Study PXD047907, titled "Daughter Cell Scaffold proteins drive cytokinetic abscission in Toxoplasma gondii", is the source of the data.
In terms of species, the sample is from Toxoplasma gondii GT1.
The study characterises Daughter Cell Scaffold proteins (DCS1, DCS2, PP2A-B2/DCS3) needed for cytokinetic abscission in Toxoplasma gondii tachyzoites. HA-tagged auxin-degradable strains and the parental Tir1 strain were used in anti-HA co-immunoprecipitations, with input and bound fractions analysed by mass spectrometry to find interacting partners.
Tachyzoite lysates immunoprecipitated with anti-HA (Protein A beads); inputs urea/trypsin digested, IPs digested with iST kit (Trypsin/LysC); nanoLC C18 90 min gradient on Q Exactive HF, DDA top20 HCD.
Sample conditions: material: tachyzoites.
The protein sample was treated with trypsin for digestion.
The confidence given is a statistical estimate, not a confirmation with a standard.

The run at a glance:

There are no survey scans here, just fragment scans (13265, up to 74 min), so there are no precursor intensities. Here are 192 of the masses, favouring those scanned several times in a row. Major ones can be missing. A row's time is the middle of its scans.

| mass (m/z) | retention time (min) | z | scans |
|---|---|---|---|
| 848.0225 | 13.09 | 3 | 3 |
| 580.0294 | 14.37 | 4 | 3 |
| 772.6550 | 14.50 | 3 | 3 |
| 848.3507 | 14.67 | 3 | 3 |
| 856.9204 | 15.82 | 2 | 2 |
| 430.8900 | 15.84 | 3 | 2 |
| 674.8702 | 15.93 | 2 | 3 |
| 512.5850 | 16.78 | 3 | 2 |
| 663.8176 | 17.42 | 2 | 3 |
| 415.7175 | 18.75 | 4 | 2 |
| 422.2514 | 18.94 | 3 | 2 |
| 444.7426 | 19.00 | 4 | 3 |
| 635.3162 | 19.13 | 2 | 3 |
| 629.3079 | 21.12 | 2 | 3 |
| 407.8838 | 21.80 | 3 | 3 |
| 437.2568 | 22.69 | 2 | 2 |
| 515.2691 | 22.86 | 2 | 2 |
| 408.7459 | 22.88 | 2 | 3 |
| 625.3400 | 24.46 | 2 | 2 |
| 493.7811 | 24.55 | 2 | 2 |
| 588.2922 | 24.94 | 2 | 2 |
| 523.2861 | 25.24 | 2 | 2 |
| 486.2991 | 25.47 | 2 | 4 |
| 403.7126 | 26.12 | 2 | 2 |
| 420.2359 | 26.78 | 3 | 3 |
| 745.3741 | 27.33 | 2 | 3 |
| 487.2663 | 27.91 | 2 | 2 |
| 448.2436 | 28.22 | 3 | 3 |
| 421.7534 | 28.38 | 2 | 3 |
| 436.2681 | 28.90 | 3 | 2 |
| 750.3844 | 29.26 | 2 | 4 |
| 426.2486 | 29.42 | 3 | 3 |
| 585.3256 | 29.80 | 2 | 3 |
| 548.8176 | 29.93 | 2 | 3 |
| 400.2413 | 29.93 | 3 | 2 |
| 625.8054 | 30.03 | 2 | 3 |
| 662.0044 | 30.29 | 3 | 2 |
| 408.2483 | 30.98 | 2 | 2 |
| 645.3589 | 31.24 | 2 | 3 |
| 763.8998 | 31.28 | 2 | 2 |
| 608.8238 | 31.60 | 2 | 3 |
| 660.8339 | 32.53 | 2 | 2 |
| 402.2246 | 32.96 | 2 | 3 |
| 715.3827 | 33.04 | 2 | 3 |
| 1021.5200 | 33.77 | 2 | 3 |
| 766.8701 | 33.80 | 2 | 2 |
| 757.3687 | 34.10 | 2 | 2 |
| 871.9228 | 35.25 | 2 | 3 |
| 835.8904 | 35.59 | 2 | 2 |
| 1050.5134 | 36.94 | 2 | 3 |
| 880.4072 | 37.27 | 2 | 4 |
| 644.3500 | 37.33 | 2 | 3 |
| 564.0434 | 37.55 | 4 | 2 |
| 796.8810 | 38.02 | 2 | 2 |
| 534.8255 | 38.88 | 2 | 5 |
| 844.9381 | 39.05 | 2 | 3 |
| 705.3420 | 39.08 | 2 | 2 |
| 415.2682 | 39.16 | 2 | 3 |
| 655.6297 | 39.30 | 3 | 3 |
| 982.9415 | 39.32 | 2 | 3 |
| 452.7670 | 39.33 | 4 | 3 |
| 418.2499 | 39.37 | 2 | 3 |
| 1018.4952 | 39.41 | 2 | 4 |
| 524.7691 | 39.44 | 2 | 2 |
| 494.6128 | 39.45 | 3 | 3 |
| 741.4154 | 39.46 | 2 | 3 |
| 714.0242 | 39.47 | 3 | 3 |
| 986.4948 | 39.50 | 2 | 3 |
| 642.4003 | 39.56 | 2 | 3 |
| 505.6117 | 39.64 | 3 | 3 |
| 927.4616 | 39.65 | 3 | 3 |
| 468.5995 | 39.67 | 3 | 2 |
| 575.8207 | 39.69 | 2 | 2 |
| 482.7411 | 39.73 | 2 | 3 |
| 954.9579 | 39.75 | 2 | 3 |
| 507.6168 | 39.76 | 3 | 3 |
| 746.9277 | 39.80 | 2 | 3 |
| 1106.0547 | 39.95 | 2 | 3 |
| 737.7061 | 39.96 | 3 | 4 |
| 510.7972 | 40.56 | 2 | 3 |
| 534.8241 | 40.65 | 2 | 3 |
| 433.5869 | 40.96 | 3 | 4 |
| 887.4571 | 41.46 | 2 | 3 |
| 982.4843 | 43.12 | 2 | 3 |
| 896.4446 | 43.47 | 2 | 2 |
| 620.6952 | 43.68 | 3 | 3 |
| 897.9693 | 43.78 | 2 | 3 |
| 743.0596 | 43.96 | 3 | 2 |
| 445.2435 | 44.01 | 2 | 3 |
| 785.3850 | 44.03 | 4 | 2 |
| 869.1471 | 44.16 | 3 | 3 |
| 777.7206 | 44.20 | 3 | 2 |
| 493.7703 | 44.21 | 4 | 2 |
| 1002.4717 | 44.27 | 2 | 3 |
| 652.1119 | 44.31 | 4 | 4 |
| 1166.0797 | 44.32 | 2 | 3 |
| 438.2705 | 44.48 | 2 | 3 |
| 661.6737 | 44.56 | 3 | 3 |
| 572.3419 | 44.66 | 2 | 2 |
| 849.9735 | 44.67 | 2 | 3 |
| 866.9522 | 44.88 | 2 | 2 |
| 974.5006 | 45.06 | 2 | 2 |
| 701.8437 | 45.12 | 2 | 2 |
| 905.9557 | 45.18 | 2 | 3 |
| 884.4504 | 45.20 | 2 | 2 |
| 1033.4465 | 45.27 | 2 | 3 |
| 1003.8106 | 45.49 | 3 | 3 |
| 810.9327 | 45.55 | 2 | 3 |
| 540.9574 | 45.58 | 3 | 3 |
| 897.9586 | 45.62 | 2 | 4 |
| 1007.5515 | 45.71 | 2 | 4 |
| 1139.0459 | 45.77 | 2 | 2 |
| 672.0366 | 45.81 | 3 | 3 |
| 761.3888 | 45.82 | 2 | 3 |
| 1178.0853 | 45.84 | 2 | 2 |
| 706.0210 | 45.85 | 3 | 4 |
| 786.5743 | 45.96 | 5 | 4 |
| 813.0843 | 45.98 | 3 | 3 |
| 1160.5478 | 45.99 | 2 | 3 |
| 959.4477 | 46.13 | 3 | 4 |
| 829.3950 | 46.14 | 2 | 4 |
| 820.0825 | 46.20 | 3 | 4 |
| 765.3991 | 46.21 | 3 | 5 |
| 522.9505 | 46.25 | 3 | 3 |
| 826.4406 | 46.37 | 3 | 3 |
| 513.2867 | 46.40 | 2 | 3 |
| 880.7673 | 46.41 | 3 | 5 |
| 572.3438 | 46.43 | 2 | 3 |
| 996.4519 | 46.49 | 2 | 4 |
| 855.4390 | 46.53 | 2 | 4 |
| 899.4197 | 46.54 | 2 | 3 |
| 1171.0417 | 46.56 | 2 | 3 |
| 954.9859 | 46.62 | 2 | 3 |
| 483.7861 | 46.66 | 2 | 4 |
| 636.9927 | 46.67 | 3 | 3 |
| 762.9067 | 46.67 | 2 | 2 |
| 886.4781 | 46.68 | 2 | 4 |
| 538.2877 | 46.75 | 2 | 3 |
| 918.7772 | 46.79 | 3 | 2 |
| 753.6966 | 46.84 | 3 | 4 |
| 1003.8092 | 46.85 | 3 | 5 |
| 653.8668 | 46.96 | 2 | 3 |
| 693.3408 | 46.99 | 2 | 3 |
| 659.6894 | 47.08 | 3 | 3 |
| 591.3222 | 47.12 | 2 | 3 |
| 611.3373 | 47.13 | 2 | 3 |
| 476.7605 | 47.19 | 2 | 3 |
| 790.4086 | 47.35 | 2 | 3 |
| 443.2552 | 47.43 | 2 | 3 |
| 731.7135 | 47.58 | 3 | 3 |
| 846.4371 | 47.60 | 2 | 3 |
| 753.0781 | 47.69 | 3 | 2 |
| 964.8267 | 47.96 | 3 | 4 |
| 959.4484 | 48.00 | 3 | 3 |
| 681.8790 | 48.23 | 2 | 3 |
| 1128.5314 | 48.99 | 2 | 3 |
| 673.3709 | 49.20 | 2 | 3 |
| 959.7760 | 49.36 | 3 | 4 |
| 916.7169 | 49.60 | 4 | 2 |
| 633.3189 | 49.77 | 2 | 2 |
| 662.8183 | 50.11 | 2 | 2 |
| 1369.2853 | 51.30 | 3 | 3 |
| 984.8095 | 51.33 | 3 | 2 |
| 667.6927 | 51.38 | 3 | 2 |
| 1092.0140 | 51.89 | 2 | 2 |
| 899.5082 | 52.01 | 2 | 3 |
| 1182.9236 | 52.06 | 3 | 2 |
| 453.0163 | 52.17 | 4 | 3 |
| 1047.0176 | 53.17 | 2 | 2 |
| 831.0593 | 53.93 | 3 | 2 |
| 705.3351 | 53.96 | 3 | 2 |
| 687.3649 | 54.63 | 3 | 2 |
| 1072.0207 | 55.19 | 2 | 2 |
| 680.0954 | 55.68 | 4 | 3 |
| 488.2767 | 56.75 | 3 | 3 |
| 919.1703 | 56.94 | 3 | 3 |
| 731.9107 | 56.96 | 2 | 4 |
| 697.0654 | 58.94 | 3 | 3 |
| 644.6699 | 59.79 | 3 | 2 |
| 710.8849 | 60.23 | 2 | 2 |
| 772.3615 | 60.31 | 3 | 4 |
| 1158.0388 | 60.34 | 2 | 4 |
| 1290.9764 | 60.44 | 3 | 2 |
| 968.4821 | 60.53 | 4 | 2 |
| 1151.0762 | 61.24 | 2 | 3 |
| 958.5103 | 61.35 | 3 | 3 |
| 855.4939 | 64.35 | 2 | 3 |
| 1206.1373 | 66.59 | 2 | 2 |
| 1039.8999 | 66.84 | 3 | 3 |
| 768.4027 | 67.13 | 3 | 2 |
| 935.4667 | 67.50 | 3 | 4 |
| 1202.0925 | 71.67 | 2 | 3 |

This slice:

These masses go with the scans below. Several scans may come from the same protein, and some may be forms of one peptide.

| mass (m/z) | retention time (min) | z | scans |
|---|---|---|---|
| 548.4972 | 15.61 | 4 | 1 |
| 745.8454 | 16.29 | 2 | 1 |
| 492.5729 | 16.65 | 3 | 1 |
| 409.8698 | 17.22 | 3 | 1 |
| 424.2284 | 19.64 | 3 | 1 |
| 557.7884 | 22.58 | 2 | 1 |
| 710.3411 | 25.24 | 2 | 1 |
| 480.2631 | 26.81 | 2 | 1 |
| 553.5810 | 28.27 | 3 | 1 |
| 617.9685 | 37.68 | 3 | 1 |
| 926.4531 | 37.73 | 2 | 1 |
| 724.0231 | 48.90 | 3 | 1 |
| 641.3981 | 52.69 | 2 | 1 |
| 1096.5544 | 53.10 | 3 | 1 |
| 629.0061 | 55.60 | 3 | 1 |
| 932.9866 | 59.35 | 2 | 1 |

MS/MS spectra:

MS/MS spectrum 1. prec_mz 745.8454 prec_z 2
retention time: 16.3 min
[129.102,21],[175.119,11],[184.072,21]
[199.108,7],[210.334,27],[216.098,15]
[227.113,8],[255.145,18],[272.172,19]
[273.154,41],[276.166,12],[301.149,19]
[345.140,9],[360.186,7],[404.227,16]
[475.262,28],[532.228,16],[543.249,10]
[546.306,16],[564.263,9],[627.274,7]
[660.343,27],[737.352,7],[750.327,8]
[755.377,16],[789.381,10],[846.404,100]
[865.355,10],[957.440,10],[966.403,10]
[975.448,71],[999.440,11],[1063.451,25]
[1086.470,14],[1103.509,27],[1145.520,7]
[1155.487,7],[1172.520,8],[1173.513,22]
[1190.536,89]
Top hit: GSGVSQEGENAAQTR (99%)
Fragment assignments: 846.404 [y8] | 1190.536 [y11] | 975.448 [y9] | 273.154 [a4] | 475.262 [y4] | 660.343 [y6] | 1103.509 [y10] | 1173.513 [y11-NH3] | 184.072 [b3-H2O] | 301.149 [b4] | 404.227 [y3] | 546.306 [y5] | 216.098 [int(SQ)] | 1086.470 [y10-NH3] | 276.166 [y2] | 175.119 [y1] | 957.440 [y9-H2O] | 543.249 [y10-H2O++] | 789.381 [y7] | 345.140 [int(SQE)] | 1172.520 [y11-H2O] | 627.274 [b7-H2O]

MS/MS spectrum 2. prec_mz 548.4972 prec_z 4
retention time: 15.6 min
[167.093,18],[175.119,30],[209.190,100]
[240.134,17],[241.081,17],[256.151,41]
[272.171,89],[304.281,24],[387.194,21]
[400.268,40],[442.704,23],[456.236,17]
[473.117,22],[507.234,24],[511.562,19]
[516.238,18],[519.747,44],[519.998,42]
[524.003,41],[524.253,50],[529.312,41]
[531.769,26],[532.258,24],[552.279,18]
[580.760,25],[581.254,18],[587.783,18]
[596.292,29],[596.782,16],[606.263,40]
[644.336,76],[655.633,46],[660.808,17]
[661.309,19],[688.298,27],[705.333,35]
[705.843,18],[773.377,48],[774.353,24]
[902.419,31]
Top hit: unknown

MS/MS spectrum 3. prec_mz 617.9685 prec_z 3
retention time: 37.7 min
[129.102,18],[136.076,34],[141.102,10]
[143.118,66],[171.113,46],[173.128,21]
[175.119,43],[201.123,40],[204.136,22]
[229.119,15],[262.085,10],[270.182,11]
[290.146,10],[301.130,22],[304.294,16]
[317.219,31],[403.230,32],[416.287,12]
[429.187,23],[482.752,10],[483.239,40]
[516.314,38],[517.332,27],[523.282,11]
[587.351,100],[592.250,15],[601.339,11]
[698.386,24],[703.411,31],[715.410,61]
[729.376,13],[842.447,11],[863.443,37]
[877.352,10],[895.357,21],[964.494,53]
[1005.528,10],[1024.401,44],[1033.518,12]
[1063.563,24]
Top hit: YHQYSSEELQALIDR (99%)
Fragment assignments: 587.351 [y5] | 715.410 [y6] | 1024.401 [b8] | 175.119 [y1] | 201.123 [int(ID-CO)] | 516.314 [y4] | 136.076 [Imm-Y] | 403.230 [y3] | 698.386 [y6-NH3] | 429.187 [b3] | 301.130 [b2] | 895.357 [b7] | 229.119 [int(ID)] | 592.250 [b4] | 877.352 [b7-H2O] | 290.146 [y2]

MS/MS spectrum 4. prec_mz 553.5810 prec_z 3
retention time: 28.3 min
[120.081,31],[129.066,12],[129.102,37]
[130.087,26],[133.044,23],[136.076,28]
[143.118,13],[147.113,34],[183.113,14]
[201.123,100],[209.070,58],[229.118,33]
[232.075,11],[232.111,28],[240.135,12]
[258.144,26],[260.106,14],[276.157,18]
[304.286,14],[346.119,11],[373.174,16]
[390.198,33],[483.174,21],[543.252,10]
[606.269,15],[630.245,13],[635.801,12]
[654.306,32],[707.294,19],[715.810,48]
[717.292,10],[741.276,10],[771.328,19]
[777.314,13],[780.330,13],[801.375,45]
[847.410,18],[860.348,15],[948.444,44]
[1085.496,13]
Top hit: VEC[+57.0215]ANHFFTYNEK (99%)
Fragment assignments: 201.123 [a2] | 715.810 [y11++] | 801.375 [y6] | 948.444 [y7] | 129.102 [y1-H2O] | 147.113 [y1] | 229.118 [b2] | 390.198 [y3] | 654.306 [y5] | 120.081 [Imm-F] | 136.076 [Imm-Y] | 258.144 [y2-H2O] | 130.087 [y1-NH3] | 133.044 [Imm-C(cam)] | 483.174 [int(C[+57.0215]ANH)] | 771.328 [y12-H2O++] | 707.294 [y11-NH3++] | 276.157 [y2] | 373.174 [y3-NH3] | 780.330 [y12++] | 1085.496 [y8] | 635.801 [y10++] | 346.119 [int(C[+57.0215]AN)] | 232.075 [int(C[+57.0215]A)] | 543.252 [y8++]

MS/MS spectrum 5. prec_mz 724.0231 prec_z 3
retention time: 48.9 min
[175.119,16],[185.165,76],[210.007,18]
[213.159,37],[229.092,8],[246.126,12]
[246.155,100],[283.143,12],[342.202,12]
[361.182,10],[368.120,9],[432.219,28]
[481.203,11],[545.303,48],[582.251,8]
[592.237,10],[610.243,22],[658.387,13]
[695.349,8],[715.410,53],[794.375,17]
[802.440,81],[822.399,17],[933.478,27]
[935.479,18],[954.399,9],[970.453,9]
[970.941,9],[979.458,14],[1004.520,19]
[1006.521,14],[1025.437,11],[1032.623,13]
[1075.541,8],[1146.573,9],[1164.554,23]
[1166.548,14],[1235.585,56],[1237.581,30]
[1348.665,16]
Top hit: IVEIDDHIAC[+57.0215]AMSGLIADAR (99%)
Fragment assignments: 246.155 [y2] | 802.440 [y8] | 185.165 [a2] | 1235.585 [y12] | 715.410 [y7] | 545.303 [y5] | 213.159 [b2] | 1237.581 [b11] | 432.219 [y4] | 933.478 [y9] | 1164.554 [y11] | 1004.520 [y10] | 935.479 [b8] | 822.399 [b7] | 1348.665 [y13] | 175.119 [y1] | 979.458 [y18++] | 1006.521 [b9] | 1166.548 [b10] | 658.387 [y6] | 342.202 [b3] | 481.203 [int(IDDH)] | 361.182 [y3] | 970.941 [y18-NH3++] | 970.453 [y18-H2O++] | 368.120 [int(DDH)]

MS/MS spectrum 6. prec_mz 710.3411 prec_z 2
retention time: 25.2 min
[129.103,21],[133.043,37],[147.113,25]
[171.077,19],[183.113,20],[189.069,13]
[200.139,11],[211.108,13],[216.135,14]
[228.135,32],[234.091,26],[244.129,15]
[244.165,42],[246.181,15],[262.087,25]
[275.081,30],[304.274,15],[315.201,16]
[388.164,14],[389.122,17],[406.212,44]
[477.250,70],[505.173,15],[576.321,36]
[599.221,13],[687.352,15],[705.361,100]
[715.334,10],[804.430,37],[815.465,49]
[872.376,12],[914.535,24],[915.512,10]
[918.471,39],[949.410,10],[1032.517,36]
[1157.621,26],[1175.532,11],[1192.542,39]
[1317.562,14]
Top hit: LNC[+57.0215]NNVEVAC[+57.0215]VK (99%)
Fragment assignments: 705.361 [y6] | 477.250 [y4] | 406.212 [y3] | 1192.542 [y10] | 918.471 [y8] | 804.430 [y7] | 133.043 [Imm-C(cam)] | 576.321 [y5] | 1032.517 [y9] | 228.135 [b2] | 275.081 [int(NC[+57.0215])] | 147.113 [y1] | 129.103 [y1-H2O] | 389.122 [int(NC[+57.0215]N)] | 246.181 [y2] | 687.352 [y6-H2O] | 388.164 [b3] | 211.108 [b2-NH3] | 599.221 [b5-NH3] | 200.139 [a2]

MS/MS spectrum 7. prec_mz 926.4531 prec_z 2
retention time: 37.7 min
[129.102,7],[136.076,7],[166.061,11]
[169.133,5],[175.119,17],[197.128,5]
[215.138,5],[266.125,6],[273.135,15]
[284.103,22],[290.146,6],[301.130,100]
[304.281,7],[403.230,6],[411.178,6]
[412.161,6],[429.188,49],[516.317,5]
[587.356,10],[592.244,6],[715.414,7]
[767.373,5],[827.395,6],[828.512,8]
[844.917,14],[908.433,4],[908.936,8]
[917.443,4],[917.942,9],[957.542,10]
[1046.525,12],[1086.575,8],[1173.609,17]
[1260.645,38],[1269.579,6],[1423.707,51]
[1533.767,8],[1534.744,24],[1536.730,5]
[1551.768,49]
Same neutral mass as scan 3, at another charge and at about the same time. Recurring here: that scan's b2, b3, y1, y2, y3, y4, y5 and y6.
Top hit: YHQYSSEELQALIDR (99%)
Fragment assignments: 301.130 [b2] | 1423.707 [y12] | 1551.768 [y13] | 429.188 [b3] | 1260.645 [y11] | 1534.744 [y13-NH3] | 175.119 [y1] | 1173.609 [y10] | 273.135 [a2] | 844.917 [y14++] | 957.542 [y8] | 587.356 [y5] | 917.942 [p-NH3++] | 1086.575 [y9] | 1533.767 [y13-H2O] | 136.076 [Imm-Y] | 715.414 [y6] | 266.125 [int(HQ)] | 290.146 [y2] | 412.161 [b3-NH3] | 403.230 [y3] | 411.178 [b3-H2O] | 516.317 [y4] | 917.443 [p-H2O++]

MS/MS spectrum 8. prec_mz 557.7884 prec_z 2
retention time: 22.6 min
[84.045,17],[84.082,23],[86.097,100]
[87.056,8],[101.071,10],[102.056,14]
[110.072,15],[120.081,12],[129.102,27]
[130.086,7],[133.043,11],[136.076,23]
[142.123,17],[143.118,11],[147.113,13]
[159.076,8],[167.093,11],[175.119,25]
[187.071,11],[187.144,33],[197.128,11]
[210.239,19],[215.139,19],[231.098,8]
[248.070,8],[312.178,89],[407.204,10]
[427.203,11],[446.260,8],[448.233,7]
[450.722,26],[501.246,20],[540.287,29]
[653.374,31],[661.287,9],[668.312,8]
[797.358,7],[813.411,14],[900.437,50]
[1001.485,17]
Top hit: ITSC[+57.0215]LLDHR (99%)
Fragment assignments: 86.097 [Imm-L/I] | 312.178 [y2] | 900.437 [y7] | 187.144 [a2] | 653.374 [y5] | 540.287 [y4] | 450.722 [y7++] | 175.119 [y1] | 501.246 [y8++] | 215.139 [b2] | 1001.485 [y8] | 110.072 [Imm-H] | 813.411 [y6] | 197.128 [b2-H2O] | 133.043 [Imm-C(cam)] | 427.203 [y3] | 407.204 [y6++] | 248.070 [int(SC[+57.0215])]
Likely co-fragmented peptide: RQYYGESDEVVAEK, 3+, precursor 558.26. Ions: 147.113 [y1] | 446.260 [y4] | 448.233 [b3] | 668.312 [b5] | 797.358 [b6]

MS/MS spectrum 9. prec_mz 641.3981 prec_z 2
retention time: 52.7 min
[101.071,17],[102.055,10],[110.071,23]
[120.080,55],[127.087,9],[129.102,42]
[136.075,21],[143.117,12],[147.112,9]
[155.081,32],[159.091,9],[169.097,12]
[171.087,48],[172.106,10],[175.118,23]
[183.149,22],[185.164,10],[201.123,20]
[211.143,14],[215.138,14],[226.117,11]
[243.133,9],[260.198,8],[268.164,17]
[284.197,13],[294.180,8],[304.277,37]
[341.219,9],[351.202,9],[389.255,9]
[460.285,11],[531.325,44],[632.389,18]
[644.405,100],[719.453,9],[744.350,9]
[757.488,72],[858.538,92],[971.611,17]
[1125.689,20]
Top hit: GVGPLTILAATLR (99%)
Fragment assignments: 644.405 [y6] | 858.538 [y8] | 757.488 [y7] | 531.325 [y5] | 129.102 [a2] | 155.081 [int(GP)] | 175.118 [y1] | 183.149 [int(PL-CO)] | 1125.689 [y11] | 632.389 [p-H2O++] | 971.611 [y9] | 268.164 [int(GPL)] | 211.143 [int(PL)] | 215.138 [int(LT)] | 460.285 [y4] | 389.255 [y3] | 127.087 [int(GP-CO)]

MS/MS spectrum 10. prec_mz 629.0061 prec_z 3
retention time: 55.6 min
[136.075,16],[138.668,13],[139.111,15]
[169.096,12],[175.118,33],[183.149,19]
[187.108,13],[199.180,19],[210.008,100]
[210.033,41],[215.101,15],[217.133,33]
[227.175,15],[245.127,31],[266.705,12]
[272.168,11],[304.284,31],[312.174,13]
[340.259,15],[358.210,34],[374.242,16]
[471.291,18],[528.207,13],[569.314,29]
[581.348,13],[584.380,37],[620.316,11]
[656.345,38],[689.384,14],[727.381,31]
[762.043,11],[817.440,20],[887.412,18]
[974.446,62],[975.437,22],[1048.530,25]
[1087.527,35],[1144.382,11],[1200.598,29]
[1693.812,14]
Top hit: VDPFLLLLSC[+57.0215]ASSAVHR (99%)
Fragment assignments: 974.446 [y9] | 656.345 [y6] | 584.380 [int(PFLLL)] | 1087.527 [y10] | 358.210 [int(PFL)] | 175.118 [y1] | 727.381 [y7] | 569.314 [y5] | 1200.598 [y11] | 887.412 [y8] | 471.291 [int(PFLL)] | 374.242 [int(FLL)] | 340.259 [int(LLL)] | 215.101 [b2] | 187.108 [a2] | 312.174 [y2]

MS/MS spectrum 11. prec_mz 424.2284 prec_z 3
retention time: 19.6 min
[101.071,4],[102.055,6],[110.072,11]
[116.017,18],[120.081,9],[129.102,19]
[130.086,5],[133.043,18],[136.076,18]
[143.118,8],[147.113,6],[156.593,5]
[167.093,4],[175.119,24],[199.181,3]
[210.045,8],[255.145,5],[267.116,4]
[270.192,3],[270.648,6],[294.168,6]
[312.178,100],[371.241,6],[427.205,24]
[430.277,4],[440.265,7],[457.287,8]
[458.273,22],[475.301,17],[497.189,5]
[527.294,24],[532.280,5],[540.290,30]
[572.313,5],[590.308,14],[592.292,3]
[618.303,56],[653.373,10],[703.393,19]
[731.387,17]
Relative to scan 8, the neutral mass is about 156.10 Da heavier. Recurring here: that scan's y1, y2, y3, y4 and y5. Shifted by that mass: that scan's b2 to 371.241 (b3 here).
Top hit: RITSC[+57.0215]LLDHR (99%)
Fragment assignments: 312.178 [y2] | 618.303 [b5] | 540.290 [y4] | 427.205 [y3] | 175.119 [y1] | 458.273 [b4] | 703.393 [a6] | 133.043 [Imm-C(cam)] | 731.387 [b6] | 590.308 [a5] | 110.072 [Imm-H] | 653.373 [y5] | 440.265 [b4-H2O] | 294.168 [y2-H2O] | 371.241 [b3] | 270.648 [y4++] | 156.593 [y2++] | 430.277 [a4] | 270.192 [b2]

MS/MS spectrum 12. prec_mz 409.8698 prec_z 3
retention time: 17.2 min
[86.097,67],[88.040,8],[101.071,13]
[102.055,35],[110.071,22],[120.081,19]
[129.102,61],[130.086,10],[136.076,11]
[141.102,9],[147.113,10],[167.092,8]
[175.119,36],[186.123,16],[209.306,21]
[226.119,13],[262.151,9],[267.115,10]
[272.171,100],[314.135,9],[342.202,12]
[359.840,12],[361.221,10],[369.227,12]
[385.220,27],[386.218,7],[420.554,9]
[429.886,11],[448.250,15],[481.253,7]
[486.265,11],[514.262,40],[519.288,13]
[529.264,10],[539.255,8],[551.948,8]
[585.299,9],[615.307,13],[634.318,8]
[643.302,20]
Top hit: RIDEEPTDPR (80%)
Fragment assignments: 272.171 [y2] | 86.097 [Imm-L/I] | 514.262 [b4] | 175.119 [y1] | 102.055 [Imm-E] | 385.220 [b3] | 643.302 [b5] | 615.307 [a5] | 486.265 [a4] | 314.135 [int(PTD)] | 585.299 [y5] | 88.040 [Imm-D]

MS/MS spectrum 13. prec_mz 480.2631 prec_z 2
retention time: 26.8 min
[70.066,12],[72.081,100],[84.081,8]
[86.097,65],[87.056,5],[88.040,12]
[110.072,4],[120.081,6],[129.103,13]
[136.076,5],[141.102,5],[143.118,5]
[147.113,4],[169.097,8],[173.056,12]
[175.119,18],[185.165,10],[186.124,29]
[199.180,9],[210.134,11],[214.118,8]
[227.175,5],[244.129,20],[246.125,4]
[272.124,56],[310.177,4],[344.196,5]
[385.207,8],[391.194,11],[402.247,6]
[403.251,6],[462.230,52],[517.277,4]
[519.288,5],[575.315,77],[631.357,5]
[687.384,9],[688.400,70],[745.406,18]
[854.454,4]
Top hit: DGVILASER (99%)
Fragment assignments: 72.081 [Imm-V] | 575.315 [y5] | 688.400 [y6] | 86.097 [Imm-L/I] | 272.124 [b3] | 462.230 [y4] | 244.129 [a3] | 175.119 [y1] | 88.040 [a1] | 173.056 [b2] | 391.194 [y3] | 199.180 [int(IL-CO)] | 385.207 [b4] | 227.175 [int(IL)]

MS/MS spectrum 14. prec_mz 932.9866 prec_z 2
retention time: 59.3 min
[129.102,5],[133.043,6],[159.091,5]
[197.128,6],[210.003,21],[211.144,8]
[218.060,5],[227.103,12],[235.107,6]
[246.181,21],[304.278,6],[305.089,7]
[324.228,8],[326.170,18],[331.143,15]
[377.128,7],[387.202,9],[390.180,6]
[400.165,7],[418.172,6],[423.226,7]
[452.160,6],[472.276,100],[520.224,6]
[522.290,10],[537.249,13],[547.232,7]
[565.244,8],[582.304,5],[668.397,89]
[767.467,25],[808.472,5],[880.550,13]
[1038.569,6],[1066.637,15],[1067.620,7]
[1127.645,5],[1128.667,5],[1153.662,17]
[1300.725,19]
Top hit: FSC[+57.0215]GLFSWLVPVPEVK (99%)
Fragment assignments: 472.276 [y4] | 668.397 [y6] | 767.467 [y7] | 246.181 [y2] | 1300.725 [y11] | 326.170 [int(VPE)] | 1153.662 [y10] | 1066.637 [y9] | 331.143 [int(C[+57.0215]GL)] | 880.550 [y8] | 537.249 [a5] | 227.103 [int(PE)] | 522.290 [int(PVPEV)] | 387.202 [int(SWL)] | 565.244 [b5] | 547.232 [b5-H2O] | 377.128 [b3-H2O] | 423.226 [int(PVPE)] | 305.089 [int(SC[+57.0215]G)] | 133.043 [Imm-C(cam)] | 452.160 [b4] | 235.107 [b2] | 418.172 [int(SC[+57.0215]GL)] | 197.128 [int(VP)] | 159.091 [Imm-W] | 218.060 [int(C[+57.0215]G)] | 129.102 [y1-H2O]

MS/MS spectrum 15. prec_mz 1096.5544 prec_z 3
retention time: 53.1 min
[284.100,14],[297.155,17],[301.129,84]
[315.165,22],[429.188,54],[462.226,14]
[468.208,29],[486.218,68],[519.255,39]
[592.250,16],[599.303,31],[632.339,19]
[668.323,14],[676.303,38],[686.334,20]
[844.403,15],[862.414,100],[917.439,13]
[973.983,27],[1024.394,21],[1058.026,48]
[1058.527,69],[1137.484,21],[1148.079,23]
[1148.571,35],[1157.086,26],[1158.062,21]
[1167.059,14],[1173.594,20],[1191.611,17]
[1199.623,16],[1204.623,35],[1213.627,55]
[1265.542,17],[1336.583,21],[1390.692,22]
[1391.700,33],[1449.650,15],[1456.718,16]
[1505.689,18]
Compared with scan 3, this peptide measures about 1435.76 Da heavier. Recurring here: scan 3's b2, b3, b4 and b8.
Top hit: YHQYSSEELQALIDRLPAPTIPTATDLSSA (90%)
Fragment assignments: 862.414 [y9] | 301.129 [b2] | 1058.527 [y11-H2O] | 486.218 [int(PTATD)] | 1213.627 [b21++] | 429.188 [b3] | 1058.026 [b18++] | 1204.623 [b21-H2O++] | 1148.571 [b20-NH3++] | 599.303 [int(PTATDL)] | 973.983 [b16++] | 1157.086 [b20++] | 1148.079 [b20-H2O++] | 1024.394 [b8] | 1336.583 [b11] | 1137.484 [b9] | 1173.594 [y12] | 1265.542 [b10] | 592.250 [b4] | 1449.650 [b12] | 844.403 [y9-H2O] | 917.439 [b15++]

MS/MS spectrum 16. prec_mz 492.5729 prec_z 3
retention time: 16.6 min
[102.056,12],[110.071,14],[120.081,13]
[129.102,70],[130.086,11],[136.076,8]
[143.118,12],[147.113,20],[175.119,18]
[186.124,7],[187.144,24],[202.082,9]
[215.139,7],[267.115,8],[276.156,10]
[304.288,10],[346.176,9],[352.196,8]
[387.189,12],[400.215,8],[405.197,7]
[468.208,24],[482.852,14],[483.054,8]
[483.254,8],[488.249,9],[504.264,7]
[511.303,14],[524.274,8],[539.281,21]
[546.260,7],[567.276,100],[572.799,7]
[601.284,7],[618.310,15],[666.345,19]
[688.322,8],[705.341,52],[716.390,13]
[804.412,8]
Top hit: unidentified

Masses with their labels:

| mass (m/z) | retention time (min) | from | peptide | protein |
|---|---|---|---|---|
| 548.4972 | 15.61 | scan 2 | unknown | - |
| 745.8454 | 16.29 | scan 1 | GSGVSQEGENAAQTR | Uncharacterized protein (S7V5E2) |
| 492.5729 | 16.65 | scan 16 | unknown | - |
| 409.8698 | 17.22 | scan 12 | RIDEEPTDPR (uncertain) | Uncharacterized protein (S7V5E2), if the peptide is right |
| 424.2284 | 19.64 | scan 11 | RITSC[+57.0215]LLDHR | Proteasome subunit alpha type (A0A125YVM8) |
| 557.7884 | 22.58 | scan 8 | ITSC[+57.0215]LLDHR | Proteasome subunit alpha type (A0A125YVM8) |
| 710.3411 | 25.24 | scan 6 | LNC[+57.0215]NNVEVAC[+57.0215]VK | Proteasome subunit alpha type (A0A125YVM8) |
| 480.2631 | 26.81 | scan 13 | DGVILASER | Proteasome subunit alpha type (A0A125YVM8) |
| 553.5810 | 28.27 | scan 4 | VEC[+57.0215]ANHFFTYNEK | Proteasome subunit alpha type (A0A125YVM8) |
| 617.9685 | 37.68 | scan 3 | YHQYSSEELQALIDR | Proteasome subunit alpha type (A0A125YVM8) |
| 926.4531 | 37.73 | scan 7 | YHQYSSEELQALIDR | Proteasome subunit alpha type (A0A125YVM8) |
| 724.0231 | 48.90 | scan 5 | IVEIDDHIAC[+57.0215]AMSGLIADAR | Proteasome subunit alpha type (A0A125YVM8) |
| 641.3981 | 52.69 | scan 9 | GVGPLTILAATLR | Uncharacterized protein (S7V5E2) |
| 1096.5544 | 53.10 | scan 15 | YHQYSSEELQALIDRLPAPTIPTATDLSSA | Proteasome subunit alpha type (A0A125YVM8) |
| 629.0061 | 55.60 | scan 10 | VDPFLLLLSC[+57.0215]ASSAVHR | Uncharacterized protein (S7V5E2) |
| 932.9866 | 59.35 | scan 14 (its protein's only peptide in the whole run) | FSC[+57.0215]GLFSWLVPVPEVK | NOL1/NOP2/sun family protein (S7VR35) (rests on one peptide) |

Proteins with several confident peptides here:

- Scans 1, 9 and 10: 3 peptides of Uncharacterized protein (TGGT1_268990, S7V5E2). These scans cover residues 192-208, 534-546 and 1189-1203 of its 1250 residues. Scan 12 may belong here too.
- Scans 3, 4, 5, 6, 7, 8, 11, 13 and 15: 8 peptides of Proteasome subunit alpha type (TGGT1_249590, A0A125YVM8). These scans cover residues 44-62, 67-86, 94-106, 212-223 and 229-258 of its 258 residues.